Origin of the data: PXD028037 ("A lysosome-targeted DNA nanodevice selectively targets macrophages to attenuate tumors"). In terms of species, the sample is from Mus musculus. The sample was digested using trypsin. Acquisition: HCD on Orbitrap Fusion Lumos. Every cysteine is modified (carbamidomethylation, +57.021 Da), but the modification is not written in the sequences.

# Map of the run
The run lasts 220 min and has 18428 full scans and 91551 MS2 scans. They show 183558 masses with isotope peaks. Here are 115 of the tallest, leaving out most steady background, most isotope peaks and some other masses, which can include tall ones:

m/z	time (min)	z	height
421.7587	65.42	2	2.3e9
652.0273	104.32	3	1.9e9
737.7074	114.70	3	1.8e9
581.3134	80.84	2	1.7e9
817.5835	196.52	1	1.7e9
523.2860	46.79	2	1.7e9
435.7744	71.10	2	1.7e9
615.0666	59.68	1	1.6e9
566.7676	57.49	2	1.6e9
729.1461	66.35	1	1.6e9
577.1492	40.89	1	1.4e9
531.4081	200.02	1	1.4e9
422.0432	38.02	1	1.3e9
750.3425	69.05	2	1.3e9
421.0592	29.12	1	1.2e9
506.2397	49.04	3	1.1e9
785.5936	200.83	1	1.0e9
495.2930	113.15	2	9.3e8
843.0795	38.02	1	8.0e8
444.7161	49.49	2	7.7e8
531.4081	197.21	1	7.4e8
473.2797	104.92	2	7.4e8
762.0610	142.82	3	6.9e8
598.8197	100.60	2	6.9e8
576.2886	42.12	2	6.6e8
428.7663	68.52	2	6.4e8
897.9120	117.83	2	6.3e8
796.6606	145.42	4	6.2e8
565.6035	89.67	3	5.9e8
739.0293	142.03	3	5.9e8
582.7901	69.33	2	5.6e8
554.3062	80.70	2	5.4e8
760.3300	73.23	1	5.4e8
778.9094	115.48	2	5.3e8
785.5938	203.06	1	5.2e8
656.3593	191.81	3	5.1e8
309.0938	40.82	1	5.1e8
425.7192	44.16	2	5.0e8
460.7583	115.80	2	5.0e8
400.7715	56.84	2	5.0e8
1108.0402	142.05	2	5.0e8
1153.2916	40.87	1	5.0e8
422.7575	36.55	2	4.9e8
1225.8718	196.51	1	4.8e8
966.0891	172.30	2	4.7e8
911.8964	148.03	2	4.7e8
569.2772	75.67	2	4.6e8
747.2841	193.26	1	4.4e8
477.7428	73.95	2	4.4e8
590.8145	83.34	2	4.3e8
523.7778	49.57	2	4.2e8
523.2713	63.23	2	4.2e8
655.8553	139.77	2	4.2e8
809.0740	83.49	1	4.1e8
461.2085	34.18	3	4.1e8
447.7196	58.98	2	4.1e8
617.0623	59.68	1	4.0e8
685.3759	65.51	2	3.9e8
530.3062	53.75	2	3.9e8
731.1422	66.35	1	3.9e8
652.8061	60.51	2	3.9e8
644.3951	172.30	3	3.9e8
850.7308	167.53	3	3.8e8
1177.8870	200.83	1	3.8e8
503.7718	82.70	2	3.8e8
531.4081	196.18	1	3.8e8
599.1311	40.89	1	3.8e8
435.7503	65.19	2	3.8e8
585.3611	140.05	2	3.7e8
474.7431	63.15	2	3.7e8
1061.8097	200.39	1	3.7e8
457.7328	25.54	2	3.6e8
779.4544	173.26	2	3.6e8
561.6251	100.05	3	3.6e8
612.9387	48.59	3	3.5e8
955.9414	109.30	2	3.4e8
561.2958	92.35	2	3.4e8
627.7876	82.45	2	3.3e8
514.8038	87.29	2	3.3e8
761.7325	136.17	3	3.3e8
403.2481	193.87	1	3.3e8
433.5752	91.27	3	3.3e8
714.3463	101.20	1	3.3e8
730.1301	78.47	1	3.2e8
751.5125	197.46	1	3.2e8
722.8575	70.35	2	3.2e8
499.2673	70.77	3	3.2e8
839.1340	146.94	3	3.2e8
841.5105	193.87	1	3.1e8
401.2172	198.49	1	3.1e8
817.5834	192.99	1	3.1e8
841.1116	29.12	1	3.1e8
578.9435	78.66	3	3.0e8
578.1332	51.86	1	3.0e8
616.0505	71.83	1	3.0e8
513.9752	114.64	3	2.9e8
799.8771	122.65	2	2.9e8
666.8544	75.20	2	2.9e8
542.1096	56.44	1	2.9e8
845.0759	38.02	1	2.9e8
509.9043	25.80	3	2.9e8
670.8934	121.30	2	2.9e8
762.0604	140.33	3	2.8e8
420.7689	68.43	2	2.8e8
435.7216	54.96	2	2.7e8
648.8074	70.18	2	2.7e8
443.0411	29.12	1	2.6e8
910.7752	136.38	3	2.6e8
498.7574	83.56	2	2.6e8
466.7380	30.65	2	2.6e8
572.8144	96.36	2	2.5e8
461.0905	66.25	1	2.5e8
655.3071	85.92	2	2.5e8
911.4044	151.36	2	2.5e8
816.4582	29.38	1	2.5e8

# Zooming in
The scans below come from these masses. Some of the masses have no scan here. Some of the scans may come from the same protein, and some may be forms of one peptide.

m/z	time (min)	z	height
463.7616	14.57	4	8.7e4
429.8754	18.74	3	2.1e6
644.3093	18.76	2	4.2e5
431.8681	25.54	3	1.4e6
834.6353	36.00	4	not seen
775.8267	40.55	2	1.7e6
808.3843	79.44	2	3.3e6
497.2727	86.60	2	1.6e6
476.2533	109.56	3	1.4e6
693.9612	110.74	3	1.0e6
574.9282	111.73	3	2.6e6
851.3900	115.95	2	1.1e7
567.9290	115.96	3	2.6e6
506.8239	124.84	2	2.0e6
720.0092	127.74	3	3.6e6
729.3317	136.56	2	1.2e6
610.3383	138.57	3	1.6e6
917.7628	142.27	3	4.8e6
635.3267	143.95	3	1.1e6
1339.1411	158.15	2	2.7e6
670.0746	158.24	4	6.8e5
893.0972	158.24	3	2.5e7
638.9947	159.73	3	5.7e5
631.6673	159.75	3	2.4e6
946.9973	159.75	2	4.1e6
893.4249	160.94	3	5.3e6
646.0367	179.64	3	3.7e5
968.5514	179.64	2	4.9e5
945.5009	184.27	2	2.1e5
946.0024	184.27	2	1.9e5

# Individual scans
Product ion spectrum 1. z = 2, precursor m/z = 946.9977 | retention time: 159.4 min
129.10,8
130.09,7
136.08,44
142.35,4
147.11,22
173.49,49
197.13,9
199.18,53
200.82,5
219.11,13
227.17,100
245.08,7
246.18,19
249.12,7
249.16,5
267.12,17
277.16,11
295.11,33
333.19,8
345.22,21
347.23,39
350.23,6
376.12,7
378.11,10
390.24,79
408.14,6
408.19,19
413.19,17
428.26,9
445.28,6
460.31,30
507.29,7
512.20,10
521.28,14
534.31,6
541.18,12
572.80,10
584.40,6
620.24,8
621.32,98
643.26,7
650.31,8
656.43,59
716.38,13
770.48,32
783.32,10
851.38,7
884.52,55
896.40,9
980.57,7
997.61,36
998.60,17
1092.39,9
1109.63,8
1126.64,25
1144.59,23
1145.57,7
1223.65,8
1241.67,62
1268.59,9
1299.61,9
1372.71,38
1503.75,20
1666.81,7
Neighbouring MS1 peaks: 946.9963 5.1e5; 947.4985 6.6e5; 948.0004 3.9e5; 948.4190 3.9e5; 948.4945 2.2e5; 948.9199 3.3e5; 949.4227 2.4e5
Match: ILYMMDEINNPVLTVK, very strong, 99%
From: Cytochrome c oxidase subunit 2 (Mtco2, P00405)
Peak identities: y1-H2O (129.10), y1-NH3 (130.09), imm Y (136.08), y1 (147.11), PV internal (197.13), a2 (199.18), b2 (227.17), DE internal (245.08), y2 (246.18), LY-CO internal (249.16), YM-CO internal (267.12), LY internal (277.16), YM internal (295.11), y3 (347.23), MDE internal (376.12), MMD internal (378.11), b3 (390.24), LYM internal (408.19), y4 (460.31), b4 (521.28), YMMD internal (541.18), y6 (656.43), y7 (770.48), y8 (884.52), b7 (896.40), y9-NH3 (980.57), y9 (997.61), y10-NH3 (1109.63), y10 (1126.64), y11-H2O (1223.65), y11 (1241.67), y12 (1372.71), y13 (1503.75), y14 (1666.81)

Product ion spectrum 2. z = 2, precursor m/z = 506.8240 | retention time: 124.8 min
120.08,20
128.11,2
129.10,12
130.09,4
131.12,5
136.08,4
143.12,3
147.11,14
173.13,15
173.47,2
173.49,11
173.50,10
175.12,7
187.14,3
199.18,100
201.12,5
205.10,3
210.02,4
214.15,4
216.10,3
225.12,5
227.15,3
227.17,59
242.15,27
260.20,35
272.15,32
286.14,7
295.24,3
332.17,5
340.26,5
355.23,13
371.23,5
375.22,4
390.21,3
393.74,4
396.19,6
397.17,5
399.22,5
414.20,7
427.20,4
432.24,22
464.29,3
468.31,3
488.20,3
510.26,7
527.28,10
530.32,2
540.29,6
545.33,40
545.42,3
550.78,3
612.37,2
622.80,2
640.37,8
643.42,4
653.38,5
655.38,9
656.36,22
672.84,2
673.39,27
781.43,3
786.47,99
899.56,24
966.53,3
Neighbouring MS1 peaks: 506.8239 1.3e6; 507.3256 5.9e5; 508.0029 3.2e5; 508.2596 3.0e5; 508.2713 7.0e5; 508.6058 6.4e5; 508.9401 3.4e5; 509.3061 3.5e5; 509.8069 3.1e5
Match: ILLQIGDIK, very strong, 99%
From: Trafficking protein particle complex subunit 12 (Trappc12, Q8K2L8)
Peak identities: y1-H2O (129.10), y1-NH3 (130.09), y1 (147.11), a2 (199.18), LQ-CO internal (214.15), b2 (227.17), LQ internal (242.15), y2 (260.20), IGD internal (286.14), b3 (340.26), LLQ internal (355.23), y3 (375.22), y7++ (393.74), IGDI internal (399.22), QIGD internal (414.20), y4 (432.24), b4 (468.31), y5 (545.33), y6-H2O (655.38), y6-NH3 (656.36), y6 (673.39), y7 (786.47), y8 (899.56)

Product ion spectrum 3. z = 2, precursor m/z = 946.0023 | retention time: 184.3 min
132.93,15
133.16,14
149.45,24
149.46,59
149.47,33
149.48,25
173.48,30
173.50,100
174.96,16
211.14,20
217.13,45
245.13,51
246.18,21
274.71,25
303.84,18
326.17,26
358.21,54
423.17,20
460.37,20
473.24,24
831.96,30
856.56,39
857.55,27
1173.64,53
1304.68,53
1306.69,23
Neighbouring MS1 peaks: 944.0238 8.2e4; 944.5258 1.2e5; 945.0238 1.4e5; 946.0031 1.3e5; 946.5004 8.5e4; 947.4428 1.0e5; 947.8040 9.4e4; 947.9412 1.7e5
Match: DLPFLMSDDPIVTSLVK as its M+1 isotope, strong, 90%
From: DExD/H box helicase 60 (Ddx60, E9PZQ1)
Peak identities: y2 (246.18), b3 (326.17), LPF internal (358.21), b4 (473.24), y11 (1173.64), y12 (1304.68)

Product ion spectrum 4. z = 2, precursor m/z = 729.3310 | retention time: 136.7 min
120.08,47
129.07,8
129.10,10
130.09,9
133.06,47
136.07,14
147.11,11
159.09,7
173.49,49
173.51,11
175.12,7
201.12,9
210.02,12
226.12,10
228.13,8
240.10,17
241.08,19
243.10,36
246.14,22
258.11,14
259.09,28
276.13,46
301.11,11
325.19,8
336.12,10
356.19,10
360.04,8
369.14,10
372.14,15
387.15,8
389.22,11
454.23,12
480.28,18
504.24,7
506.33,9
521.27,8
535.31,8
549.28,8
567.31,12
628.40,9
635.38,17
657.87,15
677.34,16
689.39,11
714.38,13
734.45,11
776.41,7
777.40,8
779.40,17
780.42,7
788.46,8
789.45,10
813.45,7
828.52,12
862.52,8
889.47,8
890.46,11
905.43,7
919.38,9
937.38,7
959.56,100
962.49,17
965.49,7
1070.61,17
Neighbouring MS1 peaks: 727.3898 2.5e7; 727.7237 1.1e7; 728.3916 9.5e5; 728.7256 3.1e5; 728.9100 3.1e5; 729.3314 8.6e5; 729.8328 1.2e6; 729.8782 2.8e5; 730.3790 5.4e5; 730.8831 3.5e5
Match: GDQSTDYGIFQIN, moderate, 75%
From: Lysozyme C-2 (Lyz2, P08905), if the peptide is right
Peak identities: imm F (120.08), y1 (133.06), imm Y (136.07), y2-H2O (228.13), y2 (246.14), b3 (301.11), y3-H2O (356.19), y4-NH3 (504.24), y4 (521.27), b9-H2O (919.38), b9 (937.38)

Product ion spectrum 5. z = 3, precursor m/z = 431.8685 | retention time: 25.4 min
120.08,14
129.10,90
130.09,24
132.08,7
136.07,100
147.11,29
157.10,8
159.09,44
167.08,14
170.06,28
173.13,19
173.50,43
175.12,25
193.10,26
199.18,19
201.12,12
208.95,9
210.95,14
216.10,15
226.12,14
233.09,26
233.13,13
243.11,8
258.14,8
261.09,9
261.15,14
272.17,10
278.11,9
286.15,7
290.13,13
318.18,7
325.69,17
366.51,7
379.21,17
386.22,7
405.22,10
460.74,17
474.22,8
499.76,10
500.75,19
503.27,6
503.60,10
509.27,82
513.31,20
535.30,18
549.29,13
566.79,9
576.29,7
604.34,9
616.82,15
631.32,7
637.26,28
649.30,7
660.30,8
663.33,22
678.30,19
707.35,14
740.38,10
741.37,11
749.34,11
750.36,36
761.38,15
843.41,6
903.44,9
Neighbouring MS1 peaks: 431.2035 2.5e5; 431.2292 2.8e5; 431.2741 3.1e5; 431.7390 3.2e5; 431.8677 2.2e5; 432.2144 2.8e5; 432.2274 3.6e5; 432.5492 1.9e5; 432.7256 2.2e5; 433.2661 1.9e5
Match: SQMWNENKEK, strong, 90%
From: MS4A9 (Ms4a4c, Q9EQY9)
Peak identities: y1-H2O (129.10), y1-NH3 (130.09), y1 (147.11), imm W (159.09), b2 (216.10), y2-H2O (258.14), y7++ (474.22), y6 (761.38)

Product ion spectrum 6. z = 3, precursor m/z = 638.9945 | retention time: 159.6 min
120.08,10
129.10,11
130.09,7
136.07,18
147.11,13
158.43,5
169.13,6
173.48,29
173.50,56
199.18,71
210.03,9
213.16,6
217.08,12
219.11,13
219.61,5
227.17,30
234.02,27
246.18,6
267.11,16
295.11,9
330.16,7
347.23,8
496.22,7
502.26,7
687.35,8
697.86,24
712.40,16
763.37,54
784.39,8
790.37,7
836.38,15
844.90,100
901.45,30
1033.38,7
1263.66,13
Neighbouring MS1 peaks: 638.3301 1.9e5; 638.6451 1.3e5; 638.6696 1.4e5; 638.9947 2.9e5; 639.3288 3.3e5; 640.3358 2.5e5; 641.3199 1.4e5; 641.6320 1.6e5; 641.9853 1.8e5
Against scan 1, this peptide measures about 21.98 Da heavier. The peaks in common include scan 1's b2, y1, y2 and y3. Moved by the same mass: scan 1's y11 to 1263.66.
Match: ILYMMDEINNPVLTVK with a sodium ion in place of a proton (+21.982 Da) (unlocalised), strong, 90%
From: Cytochrome c oxidase subunit 2 (Mtco2, P00405)
Peak identities: y1-H2O (129.10), y1-NH3 (130.09), imm Y (136.07), y1 (147.11), a2 (199.18), VL internal (213.16), b2 (227.17), y2 (246.18), YM-CO internal (267.11), YM internal (295.11), y3 (347.23), y12++ (697.86), y13++ (763.37), y14-NH3++ (836.38), y14++ (844.90), y15++ (901.45), y11 (1263.66)

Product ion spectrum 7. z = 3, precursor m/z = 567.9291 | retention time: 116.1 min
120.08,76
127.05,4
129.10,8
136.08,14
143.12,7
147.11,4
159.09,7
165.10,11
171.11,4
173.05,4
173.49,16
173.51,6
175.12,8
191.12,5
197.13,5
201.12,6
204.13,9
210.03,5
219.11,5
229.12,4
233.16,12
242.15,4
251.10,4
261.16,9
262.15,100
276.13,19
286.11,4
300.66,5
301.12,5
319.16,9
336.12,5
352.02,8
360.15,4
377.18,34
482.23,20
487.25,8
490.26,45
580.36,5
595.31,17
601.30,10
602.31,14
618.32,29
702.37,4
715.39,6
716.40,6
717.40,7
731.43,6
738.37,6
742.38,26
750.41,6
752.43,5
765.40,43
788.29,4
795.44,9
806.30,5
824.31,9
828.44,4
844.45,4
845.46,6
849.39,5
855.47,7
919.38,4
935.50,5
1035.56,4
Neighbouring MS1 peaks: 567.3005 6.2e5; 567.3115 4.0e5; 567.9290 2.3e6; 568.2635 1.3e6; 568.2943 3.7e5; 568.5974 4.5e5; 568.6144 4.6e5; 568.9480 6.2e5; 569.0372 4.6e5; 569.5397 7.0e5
Match: GDQSTDYGIFQIN(deam)SR, very strong, 99%
From: Lysozyme C-2 (Lyz2, P08905)
Peak identities: imm F (120.08), imm Y (136.08), GI-CO internal (143.12), GI internal (171.11), b2 (173.05), y1 (175.12), IN(deam)-CO internal (201.12), IN(deam) internal (229.12), IF-CO internal (233.16), QI internal (242.15), IF internal (261.16), y2 (262.15), FQ internal (276.13), y5-H2O++ (300.66), b3 (301.12), DYG internal (336.12), y3-NH3 (360.15), y3 (377.18), y4 (490.26), y5-NH3 (601.30), y5 (618.32), y6 (765.40), b8-H2O (806.30), b8 (824.31), b9-H2O (919.38), y8 (935.50)

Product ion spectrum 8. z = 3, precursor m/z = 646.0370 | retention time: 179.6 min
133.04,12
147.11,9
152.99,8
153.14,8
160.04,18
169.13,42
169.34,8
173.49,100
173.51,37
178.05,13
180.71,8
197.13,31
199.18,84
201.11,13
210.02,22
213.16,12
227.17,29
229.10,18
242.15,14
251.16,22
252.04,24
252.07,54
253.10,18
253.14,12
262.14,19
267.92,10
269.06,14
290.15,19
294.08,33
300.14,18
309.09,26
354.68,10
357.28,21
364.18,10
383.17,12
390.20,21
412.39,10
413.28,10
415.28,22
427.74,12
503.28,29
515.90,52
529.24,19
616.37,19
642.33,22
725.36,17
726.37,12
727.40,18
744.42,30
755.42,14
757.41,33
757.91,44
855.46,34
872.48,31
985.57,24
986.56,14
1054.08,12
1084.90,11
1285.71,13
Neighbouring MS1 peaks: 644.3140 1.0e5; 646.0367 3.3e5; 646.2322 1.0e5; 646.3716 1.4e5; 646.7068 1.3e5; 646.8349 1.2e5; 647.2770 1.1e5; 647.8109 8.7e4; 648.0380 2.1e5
Match: LIPVPMATQIQQLLQDK, very strong, 99%
From: Vam6/Vps39-like protein (Vps39, Q8R5L3)
Peak identities: y1 (147.11), a2 (199.18), b2 (227.17), y2 (262.14), PMA internal (300.14), y3 (390.20), y7-H2O++ (427.74), y4 (503.28), PMATQ internal (529.24), y5 (616.37), PMATQI internal (642.33), y6-NH3 (727.40), y6 (744.42), y13++ (757.41), y13++ 13C (757.91), y15++ (855.46), y7 (872.48), y8 (985.57), y11 (1285.71)

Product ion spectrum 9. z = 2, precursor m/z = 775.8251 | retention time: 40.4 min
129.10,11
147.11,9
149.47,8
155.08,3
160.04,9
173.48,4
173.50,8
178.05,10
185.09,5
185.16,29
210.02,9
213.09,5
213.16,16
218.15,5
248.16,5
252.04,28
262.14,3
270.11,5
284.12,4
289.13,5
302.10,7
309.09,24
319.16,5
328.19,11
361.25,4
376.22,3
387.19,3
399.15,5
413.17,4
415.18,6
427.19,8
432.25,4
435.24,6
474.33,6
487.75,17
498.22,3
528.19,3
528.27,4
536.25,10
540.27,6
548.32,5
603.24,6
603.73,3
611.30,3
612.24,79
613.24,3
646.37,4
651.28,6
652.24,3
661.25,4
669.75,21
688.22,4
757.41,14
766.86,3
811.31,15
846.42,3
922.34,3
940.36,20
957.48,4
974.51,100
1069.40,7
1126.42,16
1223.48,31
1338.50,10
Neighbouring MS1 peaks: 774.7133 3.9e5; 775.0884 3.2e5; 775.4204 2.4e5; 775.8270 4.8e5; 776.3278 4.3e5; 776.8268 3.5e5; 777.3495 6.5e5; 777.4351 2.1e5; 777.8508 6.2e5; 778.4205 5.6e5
Match: LVDPGEECDCGTAK, very strong, 99%
From: Disintegrin and metalloproteinase domain-containing protein 9 (Adam9, Q61072)
Peak identities: y1-H2O (129.10), y1 (147.11), PG internal (155.08), DP-CO internal (185.09), a2 (185.16), DP internal (213.09), b2 (213.16), y2 (218.15), DPG internal (270.11), PGE internal (284.12), b3 (328.19), y4 (376.22), DPGE internal (399.15), PGEE internal (413.17), y5 (536.25), y11-H2O++ (603.24), y11-NH3++ (603.73), b6 (611.30), y11++ (612.24), y6 (651.28), y12-NH3++ (661.25), y12++ (669.75), PGEECD internal (688.22), y7 (811.31), y8-H2O (922.34), y8 (940.36), y9 (1069.40), y10 (1126.42), y11 (1223.48), y12 (1338.50)

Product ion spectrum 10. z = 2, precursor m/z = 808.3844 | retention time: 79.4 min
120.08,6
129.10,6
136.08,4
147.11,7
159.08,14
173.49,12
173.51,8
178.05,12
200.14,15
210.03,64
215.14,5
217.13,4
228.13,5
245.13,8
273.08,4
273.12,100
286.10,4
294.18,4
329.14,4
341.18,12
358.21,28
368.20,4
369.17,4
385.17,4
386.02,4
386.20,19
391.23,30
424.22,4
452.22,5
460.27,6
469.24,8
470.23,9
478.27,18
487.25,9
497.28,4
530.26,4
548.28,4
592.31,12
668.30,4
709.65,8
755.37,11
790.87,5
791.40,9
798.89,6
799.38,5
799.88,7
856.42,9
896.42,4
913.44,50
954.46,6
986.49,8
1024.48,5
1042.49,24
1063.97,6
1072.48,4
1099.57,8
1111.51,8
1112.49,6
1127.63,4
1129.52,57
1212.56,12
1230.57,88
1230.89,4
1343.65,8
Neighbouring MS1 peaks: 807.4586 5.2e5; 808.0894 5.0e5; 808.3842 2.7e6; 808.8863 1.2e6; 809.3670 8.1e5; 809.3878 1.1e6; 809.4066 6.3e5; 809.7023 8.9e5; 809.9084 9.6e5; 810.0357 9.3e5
Match: TGNITSEGTYNSPFK, very strong, 99%
From: Peroxisomal acyl-coenzyme A oxidase 3 (Acox3, Q9EPL9)
Peak identities: imm F (120.08), y1-H2O (129.10), imm Y (136.08), y1 (147.11), b2 (159.08), NI-CO internal (200.14), IT internal (215.14), NI internal (228.13), a3 (245.13), b3 (273.12), y2 (294.18), a4 (358.21), b4-H2O (368.20), b4-NH3 (369.17), b4 (386.20), y3 (391.23), b5-H2O (469.24), b5-NH3 (470.23), y4 (478.27), b5 (487.25), y5 (592.31), y6 (755.37), precursor-H2O++ (799.38), precursor-NH3++ (799.88), y7 (856.42), y8-NH3 (896.42), y8 (913.44), y9 (1042.49), y10-H2O (1111.51), y10-NH3 (1112.49), y10 (1129.52), y11-H2O (1212.56), y11 (1230.57), y12 (1343.65)

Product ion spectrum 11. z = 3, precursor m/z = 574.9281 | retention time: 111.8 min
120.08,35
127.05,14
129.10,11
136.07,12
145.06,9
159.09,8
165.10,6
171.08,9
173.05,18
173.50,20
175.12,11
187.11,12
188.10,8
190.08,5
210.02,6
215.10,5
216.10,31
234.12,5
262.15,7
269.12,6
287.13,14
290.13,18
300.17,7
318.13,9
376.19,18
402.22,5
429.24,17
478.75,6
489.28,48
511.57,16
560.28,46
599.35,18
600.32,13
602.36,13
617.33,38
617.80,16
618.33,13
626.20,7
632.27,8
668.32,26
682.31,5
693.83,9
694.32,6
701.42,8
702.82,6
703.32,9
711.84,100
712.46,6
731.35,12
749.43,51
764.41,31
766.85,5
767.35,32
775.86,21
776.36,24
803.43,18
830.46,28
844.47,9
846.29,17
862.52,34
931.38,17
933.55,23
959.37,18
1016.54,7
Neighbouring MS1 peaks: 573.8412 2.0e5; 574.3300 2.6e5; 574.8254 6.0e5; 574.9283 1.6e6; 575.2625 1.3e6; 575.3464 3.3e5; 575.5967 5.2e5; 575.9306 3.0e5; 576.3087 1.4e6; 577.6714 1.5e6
Compared with scan 7, the neutral mass is about 21.00 Da heavier. Recurring here: that scan's b2, y1 and y2.
Match: GDQSTDYGIFQINSR plus a sodium ion in place of a proton (+21.982 Da), site not determined, strong, 90%
From: Lysozyme C-2 (Lyz2, P08905)
Peak identities: imm F (120.08), imm Y (136.07), a2 (145.06), b2 (173.05), y1 (175.12), QS-CO internal (188.10), QS internal (216.10), y2 (262.15), y5-H2O++ (300.17), y3 (376.19), y4 (489.28), y5 (617.33), y10++ (617.80), b6 (626.20), y11++ (668.32), y12-H2O++ (702.82), y12-NH3++ (703.32), y12++ (711.84), y6 (764.41), y13-H2O++ (766.85), y13-NH3++ (767.35), y13++ (775.86), y13++ 13C (776.36), b8 (846.29), a9 (931.38), b9 (959.37)

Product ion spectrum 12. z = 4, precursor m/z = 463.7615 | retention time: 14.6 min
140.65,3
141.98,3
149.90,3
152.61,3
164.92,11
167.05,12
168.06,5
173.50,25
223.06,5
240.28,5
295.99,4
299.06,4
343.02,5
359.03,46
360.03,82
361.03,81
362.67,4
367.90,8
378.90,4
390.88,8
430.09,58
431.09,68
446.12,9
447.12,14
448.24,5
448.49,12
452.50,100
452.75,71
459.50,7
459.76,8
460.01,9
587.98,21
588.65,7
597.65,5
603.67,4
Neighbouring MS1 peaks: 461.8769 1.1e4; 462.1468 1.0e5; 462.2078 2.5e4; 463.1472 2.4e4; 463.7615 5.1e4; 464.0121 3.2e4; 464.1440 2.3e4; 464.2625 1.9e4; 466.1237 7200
Match: no confident match

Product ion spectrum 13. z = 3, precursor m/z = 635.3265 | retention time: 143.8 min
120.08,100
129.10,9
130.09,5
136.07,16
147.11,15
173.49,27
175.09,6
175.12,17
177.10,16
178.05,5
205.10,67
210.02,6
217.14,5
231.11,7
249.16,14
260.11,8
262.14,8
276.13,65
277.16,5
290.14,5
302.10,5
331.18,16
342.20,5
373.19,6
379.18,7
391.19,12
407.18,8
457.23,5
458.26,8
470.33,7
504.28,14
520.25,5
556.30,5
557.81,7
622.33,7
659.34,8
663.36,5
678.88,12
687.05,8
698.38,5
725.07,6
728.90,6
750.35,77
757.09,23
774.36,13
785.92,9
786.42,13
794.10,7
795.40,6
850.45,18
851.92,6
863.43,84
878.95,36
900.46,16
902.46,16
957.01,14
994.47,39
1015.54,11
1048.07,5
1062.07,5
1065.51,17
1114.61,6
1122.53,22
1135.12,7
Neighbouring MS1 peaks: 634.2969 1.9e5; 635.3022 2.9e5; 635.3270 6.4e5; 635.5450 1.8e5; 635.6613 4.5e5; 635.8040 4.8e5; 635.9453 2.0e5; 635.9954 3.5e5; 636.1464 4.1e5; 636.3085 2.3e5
Match: FGEDVLEVIKDSNPVDK, very strong, 99%
From: Dedicator of cytokinesis protein 7 (Dock7, Q8R1A4)
Peak identities: imm F (120.08), y1-H2O (129.10), y1-NH3 (130.09), y1 (147.11), a2 (177.10), b2 (205.10), y2 (262.14), VLE internal (342.20), EDVL internal (457.23), y4 (458.26), y10++ (557.81), y11++ (622.33), y6 (659.34), y12++ (678.88), y7 (774.36), y14++ (785.92), y14++ 13C (786.42), y15++ (850.45), y16++ (878.95), y8 (902.46), y9 (1015.54), y10 (1114.61)
Further peaks fit a co-eluting peptide: FGAMLDMLTDR (2+, m/z 635.30): y1 (175.12), b3 (276.13), y2 (290.14), y3 (391.19), b4 (407.18), y4 (504.28), y6 (750.35), y7 (863.43), y8 (994.47), y9 (1065.51), y10 (1122.53)

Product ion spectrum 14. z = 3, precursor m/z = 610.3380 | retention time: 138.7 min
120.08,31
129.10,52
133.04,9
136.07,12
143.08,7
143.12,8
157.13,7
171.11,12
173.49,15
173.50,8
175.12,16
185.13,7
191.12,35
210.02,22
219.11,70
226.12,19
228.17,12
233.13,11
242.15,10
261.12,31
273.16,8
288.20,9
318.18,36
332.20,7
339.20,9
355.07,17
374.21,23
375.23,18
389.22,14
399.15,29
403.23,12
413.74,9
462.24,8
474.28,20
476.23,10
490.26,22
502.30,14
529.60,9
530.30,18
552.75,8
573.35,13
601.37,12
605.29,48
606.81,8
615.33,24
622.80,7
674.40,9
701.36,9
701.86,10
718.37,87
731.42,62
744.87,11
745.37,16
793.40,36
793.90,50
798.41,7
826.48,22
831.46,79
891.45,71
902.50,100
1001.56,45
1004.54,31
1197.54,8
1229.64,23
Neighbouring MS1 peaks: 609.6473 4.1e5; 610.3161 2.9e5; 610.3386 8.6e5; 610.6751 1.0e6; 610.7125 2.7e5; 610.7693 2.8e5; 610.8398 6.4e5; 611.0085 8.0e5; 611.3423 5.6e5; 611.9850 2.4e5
Match: VPPVAGRM(ox)INMTKEIR as its M+1 isotope, weak, 50%
From: Extracellular serine/threonine protein kinase FAM20C (Fam20c, Q5MJS3), if the peptide is right
Peak identities: y1 (175.12), y2 (288.20), b7++ (339.20), b4-H2O (375.23), y6++ (389.22), y12++ (718.37), y7 (891.45), y8 (1004.54)

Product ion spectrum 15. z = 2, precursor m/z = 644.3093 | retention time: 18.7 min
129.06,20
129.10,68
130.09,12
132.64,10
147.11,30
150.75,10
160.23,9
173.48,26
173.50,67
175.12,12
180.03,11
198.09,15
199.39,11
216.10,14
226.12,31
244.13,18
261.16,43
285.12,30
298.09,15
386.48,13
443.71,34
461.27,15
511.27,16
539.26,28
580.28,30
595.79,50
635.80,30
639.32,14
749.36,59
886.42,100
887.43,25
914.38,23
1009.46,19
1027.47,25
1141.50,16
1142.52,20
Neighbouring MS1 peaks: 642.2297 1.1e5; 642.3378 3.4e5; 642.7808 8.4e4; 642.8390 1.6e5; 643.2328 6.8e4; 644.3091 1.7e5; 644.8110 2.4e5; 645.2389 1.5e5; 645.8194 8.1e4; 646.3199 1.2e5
Match: GASSVHCQSLNK, very strong, 99%
From: Complement component receptor 1-like protein (Cr1l, Q64735)
Peak identities: b2 (129.06), y1-H2O (129.10), y1-NH3 (130.09), y1 (147.11), b3-H2O (198.09), b3 (216.10), y2-NH3 (244.13), y2 (261.16), b4-H2O (285.12), HC internal (298.09), y7++ (443.71), y4 (461.27), b6 (539.26), y10++ (580.28), precursor-NH3++ (635.80), y6 (749.36), y7 (886.42), b9 (914.38), b10-H2O (1009.46), b10 (1027.47), b11 (1141.50), y10-NH3 (1142.52)

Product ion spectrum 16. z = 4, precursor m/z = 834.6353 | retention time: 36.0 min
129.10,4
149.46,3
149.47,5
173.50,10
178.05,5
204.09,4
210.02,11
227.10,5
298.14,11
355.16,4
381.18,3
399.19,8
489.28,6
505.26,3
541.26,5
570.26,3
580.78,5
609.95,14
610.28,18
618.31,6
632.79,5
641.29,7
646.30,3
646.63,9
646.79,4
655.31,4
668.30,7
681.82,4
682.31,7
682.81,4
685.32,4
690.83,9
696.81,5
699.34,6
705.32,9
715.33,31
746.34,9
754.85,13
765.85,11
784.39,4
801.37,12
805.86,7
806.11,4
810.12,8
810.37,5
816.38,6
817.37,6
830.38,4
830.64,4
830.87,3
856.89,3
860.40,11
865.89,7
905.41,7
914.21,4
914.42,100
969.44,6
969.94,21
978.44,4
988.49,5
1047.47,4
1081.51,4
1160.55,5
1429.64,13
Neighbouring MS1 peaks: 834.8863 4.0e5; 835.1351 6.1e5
Match: VPQESKDPAEGNGAQPEATPGDGDKPEETQEK, strong, 90%
From: Neutral alpha-glucosidase AB (Ganab, Q8BHN3)
Peak identities: y1-H2O (129.10), PE internal (227.10), PAE internal (298.14), PQE internal (355.16), PEAT internal (399.19), y4 (505.26), b5 (541.26), y10++ (580.78), y17+++ (609.95), y17+++ 13C (610.28), b13-H2O++ (646.30), b13-NH3++ (646.79), b13++ (655.31), b14-H2O++ (681.82), b14-NH3++ (682.31), PQESKD internal (685.32), b14++ (690.83), y13++ (715.33), b15-NH3++ (746.34), b15++ (754.85), y14++ (765.85), b7 (784.39), y15++ (801.37), precursor-NH3++++ (830.38), precursor-NH3++++ 13C (830.64), y16-H2O++ (856.89), y7 (860.40), y16++ (865.89), y17-H2O++ (905.41), y17++ (914.42), y18-H2O++ (969.44), y18-NH3++ (969.94), y18++ (978.44), y8 (988.49), b10 (1081.51), y10 (1160.55), y13 (1429.64)

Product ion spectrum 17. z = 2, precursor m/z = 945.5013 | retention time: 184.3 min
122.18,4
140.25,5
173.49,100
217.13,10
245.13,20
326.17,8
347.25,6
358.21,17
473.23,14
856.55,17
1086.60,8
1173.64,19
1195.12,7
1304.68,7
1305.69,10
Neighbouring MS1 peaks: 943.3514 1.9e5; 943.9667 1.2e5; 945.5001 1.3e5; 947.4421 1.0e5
Match: DLPFLMSDDPIVTSLVK, strong, 90%
From: DExD/H box helicase 60 (Ddx60, E9PZQ1)
Peak identities: b3 (326.17), LPF internal (358.21), b4 (473.23), y8 (856.55), y10 (1086.60), y11 (1173.64), y12 (1304.68), y12 13C (1305.69)

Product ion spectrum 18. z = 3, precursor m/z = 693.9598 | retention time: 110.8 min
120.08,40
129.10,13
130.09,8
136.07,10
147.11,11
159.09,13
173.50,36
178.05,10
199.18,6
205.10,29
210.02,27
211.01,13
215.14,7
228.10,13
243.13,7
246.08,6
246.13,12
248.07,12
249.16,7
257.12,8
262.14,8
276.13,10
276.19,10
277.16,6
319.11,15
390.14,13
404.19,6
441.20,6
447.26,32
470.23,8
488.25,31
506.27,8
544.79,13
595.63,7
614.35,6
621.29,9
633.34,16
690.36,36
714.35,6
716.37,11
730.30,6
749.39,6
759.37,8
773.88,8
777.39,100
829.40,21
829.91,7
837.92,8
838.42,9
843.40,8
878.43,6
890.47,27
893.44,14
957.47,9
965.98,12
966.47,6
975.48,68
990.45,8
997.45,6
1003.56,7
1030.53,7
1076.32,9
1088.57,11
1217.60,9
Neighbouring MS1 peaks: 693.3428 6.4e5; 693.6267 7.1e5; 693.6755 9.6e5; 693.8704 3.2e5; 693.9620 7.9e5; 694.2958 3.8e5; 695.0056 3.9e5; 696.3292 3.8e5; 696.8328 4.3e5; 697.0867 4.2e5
Match: no reliable match
Part of the spectrum fits: FGAQQDTIEIPEKDLMDK (3+, m/z 693.34): y1 (147.11), b2 (205.10), y2 (262.14), b3 (276.13), b4 (404.19), y4 (506.27), y5 (621.29), y7 (878.43), y8 (975.48), b9 (990.45), y9 (1088.57)

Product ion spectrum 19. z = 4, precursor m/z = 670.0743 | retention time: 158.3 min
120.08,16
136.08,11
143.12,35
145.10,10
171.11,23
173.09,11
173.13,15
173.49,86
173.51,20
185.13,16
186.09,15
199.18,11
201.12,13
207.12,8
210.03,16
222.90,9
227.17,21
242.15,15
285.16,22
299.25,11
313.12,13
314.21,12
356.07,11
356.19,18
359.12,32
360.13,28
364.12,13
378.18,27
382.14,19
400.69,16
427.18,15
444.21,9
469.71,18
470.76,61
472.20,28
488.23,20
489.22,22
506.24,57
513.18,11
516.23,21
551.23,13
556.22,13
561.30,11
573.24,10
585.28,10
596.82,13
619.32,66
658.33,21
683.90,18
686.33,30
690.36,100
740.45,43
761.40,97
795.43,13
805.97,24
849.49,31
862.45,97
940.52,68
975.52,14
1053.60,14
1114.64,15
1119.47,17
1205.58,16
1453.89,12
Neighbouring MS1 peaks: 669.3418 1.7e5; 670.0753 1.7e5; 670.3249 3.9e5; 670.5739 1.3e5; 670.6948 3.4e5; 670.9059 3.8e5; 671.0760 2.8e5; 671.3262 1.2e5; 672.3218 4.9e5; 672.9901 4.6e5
Match: AVNACGINCSALLQDDITAAIQCAK, very strong, 99%
From: Lysozyme C-2 (Lyz2, P08905)
Peak identities: a2 (143.12), TA-CO internal (145.10), b2 (171.11), TA internal (173.09), AL internal (185.13), NA internal (186.09), LL-CO internal (199.18), y2-NH3 (201.12), LL internal (227.17), LQ internal (242.15), b3 (285.16), b4 (356.19), QDD internal (359.12), y3 (378.18), LQDD internal (472.20), y4-H2O (488.23), y4-NH3 (489.22), y4 (506.24), b5 (516.23), b6 (573.24), y5 (619.32), b7 (686.33), y6 (690.36), y7 (761.40), y8 (862.45), y9 (975.52), y11 (1205.58)

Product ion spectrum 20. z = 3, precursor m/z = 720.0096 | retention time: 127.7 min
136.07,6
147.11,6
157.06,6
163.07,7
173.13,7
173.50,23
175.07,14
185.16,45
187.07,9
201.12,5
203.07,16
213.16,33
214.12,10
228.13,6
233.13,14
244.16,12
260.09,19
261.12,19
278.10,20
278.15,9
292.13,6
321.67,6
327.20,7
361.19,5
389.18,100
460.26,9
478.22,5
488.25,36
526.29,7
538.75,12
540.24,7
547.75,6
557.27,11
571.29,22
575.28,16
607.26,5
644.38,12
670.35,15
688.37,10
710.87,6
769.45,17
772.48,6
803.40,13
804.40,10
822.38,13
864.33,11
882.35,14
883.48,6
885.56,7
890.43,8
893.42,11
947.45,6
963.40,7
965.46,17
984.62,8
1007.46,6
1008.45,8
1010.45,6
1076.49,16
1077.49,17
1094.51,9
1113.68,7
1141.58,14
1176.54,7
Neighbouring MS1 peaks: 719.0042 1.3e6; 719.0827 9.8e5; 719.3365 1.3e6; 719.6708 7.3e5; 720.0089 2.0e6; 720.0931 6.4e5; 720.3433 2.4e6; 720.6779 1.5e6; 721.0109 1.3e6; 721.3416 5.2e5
Match: unidentified

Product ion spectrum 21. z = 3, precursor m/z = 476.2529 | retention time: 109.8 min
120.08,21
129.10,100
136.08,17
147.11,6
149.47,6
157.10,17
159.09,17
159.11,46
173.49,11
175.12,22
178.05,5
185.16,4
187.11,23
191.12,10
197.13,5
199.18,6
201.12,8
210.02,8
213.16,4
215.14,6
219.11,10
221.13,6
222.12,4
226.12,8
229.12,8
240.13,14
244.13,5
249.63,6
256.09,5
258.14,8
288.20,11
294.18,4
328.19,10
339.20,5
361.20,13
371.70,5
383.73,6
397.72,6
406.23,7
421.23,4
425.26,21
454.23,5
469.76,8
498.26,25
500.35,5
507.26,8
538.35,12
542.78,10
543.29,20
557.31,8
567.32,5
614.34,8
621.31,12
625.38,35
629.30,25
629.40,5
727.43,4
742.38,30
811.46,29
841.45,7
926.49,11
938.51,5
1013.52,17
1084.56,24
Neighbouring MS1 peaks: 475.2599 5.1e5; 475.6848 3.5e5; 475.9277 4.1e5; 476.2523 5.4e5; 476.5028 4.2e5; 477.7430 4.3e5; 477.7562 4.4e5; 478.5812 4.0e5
Match: GVSVASDWSIHLR, very strong, 99%
From: Neutral alpha-glucosidase AB (Ganab, Q8BHN3)
Peak identities: a2 (129.10), b2 (157.10), imm W (159.09), VS-CO internal (159.11), y1 (175.12), VS internal (187.11), SI internal (201.12), b3-H2O (226.12), SVA-H2O internal (240.13), b3 (244.13), SVA internal (258.14), y2 (288.20), y6-NH3++ (397.72), y6++ (406.23), y3 (425.26), y8-H2O++ (498.26), y8++ (507.26), y4 (538.35), y9++ (542.78), y5 (625.38), y6 (811.46), y7 (926.49), y8 (1013.52), y9 (1084.56)

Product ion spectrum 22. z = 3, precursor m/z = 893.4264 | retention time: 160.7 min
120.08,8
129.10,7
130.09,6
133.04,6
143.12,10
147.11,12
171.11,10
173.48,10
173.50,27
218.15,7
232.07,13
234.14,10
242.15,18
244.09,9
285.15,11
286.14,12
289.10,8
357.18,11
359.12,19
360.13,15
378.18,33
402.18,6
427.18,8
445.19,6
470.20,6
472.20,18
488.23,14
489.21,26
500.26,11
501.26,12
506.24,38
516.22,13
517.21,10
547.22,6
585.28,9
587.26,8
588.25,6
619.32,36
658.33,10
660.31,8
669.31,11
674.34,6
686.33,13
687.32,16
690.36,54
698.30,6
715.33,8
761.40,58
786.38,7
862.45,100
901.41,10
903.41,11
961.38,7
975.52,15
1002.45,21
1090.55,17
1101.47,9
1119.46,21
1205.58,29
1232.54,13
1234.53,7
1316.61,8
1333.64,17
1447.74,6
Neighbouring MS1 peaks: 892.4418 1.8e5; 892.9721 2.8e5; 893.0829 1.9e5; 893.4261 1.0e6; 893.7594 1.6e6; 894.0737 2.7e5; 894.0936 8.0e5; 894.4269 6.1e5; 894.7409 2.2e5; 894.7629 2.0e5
Relative to scan 19, this peptide measures about 0.99 Da heavier. Shared peaks include scan 19's y3, y4, y5, y6, y7, y8, y9 and y11. Shifted by that mass: that scan's b3 to 286.14, b4 to 357.18, b5 to 517.21, b7 to 687.32.
Match: AVN(deam)ACGINCSALLQDDITAAIQCAK, moderate, 80%; AVNACGIN(deam)CSALLQDDITAAIQCAK, very weak, 15%
From: Lysozyme C-2 (Lyz2, P08905)
Peak identities, assuming the first: y1-H2O (129.10), y1-NH3 (130.09), imm C(cam) (133.04), a2 (143.12), y1 (147.11), b2 (171.11), y2 (218.15), AC internal (232.07), LQ internal (242.15), QD internal (244.09), GIN internal (285.15), b3 (286.14), QC internal (289.10), b4 (357.18), QDD internal (359.12), y3 (378.18), CGIN internal (445.19), LQDD internal (472.20), y4-H2O (488.23), y4-NH3 (489.21), y4 (506.24), b5 (517.21), y5 (619.32), y12-H2O++ (658.33), b7-H2O (669.31), b7 (687.32), y6 (690.36), y7 (761.40), y8 (862.45), b9 (961.38), y9 (975.52), y10 (1090.55), b11-H2O (1101.47), b11 (1119.46), y11 (1205.58), b12 (1232.54), y12-NH3 (1316.61), y12 (1333.64)

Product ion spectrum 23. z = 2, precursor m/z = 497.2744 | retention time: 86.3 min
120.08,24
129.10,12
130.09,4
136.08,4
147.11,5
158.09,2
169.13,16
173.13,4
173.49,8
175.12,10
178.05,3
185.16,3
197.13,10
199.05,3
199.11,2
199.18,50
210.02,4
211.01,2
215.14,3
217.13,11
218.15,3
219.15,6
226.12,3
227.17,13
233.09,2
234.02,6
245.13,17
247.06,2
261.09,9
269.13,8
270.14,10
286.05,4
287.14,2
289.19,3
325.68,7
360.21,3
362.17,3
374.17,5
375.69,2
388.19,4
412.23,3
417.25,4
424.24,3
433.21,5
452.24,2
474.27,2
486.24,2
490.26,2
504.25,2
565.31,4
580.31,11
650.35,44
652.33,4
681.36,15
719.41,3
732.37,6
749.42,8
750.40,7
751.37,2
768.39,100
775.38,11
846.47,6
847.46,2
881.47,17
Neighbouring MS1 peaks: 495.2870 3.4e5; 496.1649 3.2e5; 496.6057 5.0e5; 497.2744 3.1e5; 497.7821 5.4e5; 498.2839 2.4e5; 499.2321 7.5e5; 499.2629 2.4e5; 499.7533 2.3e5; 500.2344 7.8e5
Match: FPVPTYAAK, very strong, 99%
From: Disintegrin and metalloproteinase domain-containing protein 9 (Adam9, Q61072)
Peak identities: imm F (120.08), y1-H2O (129.10), y1-NH3 (130.09), imm Y (136.08), y1 (147.11), a2 (217.13), y2 (218.15), b2 (245.13), y3 (289.19), y6++ (325.68), PTY internal (362.17), PTYA internal (433.21), PTYAA internal (504.25), y6 (650.35), y7 (749.42), y8 (846.47)
Further peaks fit a co-eluting peptide: LLSTYLER (2+, m/z 497.78): y1 (175.12), b2 (227.17), y3 (417.25), y4 (580.31), y5 (681.36), y6 (768.39), y7 (881.47)

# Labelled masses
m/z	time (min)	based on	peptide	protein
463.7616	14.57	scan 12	not assigned	-
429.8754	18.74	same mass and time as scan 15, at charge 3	GASSVHCQSLNK	Cr1l
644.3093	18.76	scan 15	GASSVHCQSLNK	Cr1l
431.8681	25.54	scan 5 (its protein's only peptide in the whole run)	SQMWNENKEK	Ms4a4c (rests on one peptide)
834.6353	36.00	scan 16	VPQESKDPAEGNGAQPEATPGDGDKPEETQEK	Ganab
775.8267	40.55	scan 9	LVDPGEECDCGTAK	Adam9
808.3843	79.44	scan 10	TGNITSEGTYNSPFK	Acox3
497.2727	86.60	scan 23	FPVPTYAAK	Adam9
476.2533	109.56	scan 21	GVSVASDWSIHLR	Ganab
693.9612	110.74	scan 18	not assigned	-
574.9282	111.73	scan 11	GDQSTDYGIFQINSR and a sodium ion in place of a proton (+21.982 Da), position not fixed by the fragments	Lyz2
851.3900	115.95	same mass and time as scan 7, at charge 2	GDQSTDYGIFQIN(deam)SR	Lyz2
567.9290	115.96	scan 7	GDQSTDYGIFQIN(deam)SR	Lyz2
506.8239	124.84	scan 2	ILLQIGDIK	Trappc12
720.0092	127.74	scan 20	not assigned	-
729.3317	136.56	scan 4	GDQSTDYGIFQIN (uncertain)	Lyz2, if the peptide is right
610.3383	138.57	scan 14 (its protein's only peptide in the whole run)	VPPVAGRM(ox)INMTKEIR as its M+1 isotope (uncertain)	Fam20c, if the peptide is right (rests on one peptide)
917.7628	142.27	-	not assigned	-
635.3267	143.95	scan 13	FGEDVLEVIKDSNPVDK	Dock7
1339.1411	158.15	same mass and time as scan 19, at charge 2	AVNACGINCSALLQDDITAAIQCAK	Lyz2
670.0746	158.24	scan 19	AVNACGINCSALLQDDITAAIQCAK	Lyz2
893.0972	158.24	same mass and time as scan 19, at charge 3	AVNACGINCSALLQDDITAAIQCAK	Lyz2
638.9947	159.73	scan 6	ILYMMDEINNPVLTVK, carrying a sodium ion in place of a proton (+21.982 Da) at an undetermined site	Mtco2
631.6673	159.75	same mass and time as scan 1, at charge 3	ILYMMDEINNPVLTVK	Mtco2
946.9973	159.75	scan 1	ILYMMDEINNPVLTVK	Mtco2
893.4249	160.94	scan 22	AVN(deam)ACGINCSALLQDDITAAIQCAK (site uncertain)	Lyz2
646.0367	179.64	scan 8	LIPVPMATQIQQLLQDK	Vps39
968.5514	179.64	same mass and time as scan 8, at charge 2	LIPVPMATQIQQLLQDK	Vps39
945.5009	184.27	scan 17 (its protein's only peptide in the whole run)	DLPFLMSDDPIVTSLVK	Ddx60 (rests on one peptide)
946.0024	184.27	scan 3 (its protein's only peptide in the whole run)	DLPFLMSDDPIVTSLVK as its M+1 isotope	Ddx60 (rests on one peptide)

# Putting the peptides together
- Scans 7, 11, 19 and 22: 2 peptides of Lysozyme C-2 (Lyz2, P08905). These scans cover residues 66-80 and 91-115 of its 148 residues. Scan 4 may belong here too.
- Scans 9 and 23: 2 peptides of Disintegrin and metalloproteinase domain-containing protein 9 (Adam9, Q61072). These scans cover residues 421-434 and 799-807 of its 845 residues.
- Scans 16 and 21: 2 peptides of Neutral alpha-glucosidase AB (Ganab, Q8BHN3). These scans cover residues 186-217 and 932-944 of its 944 residues.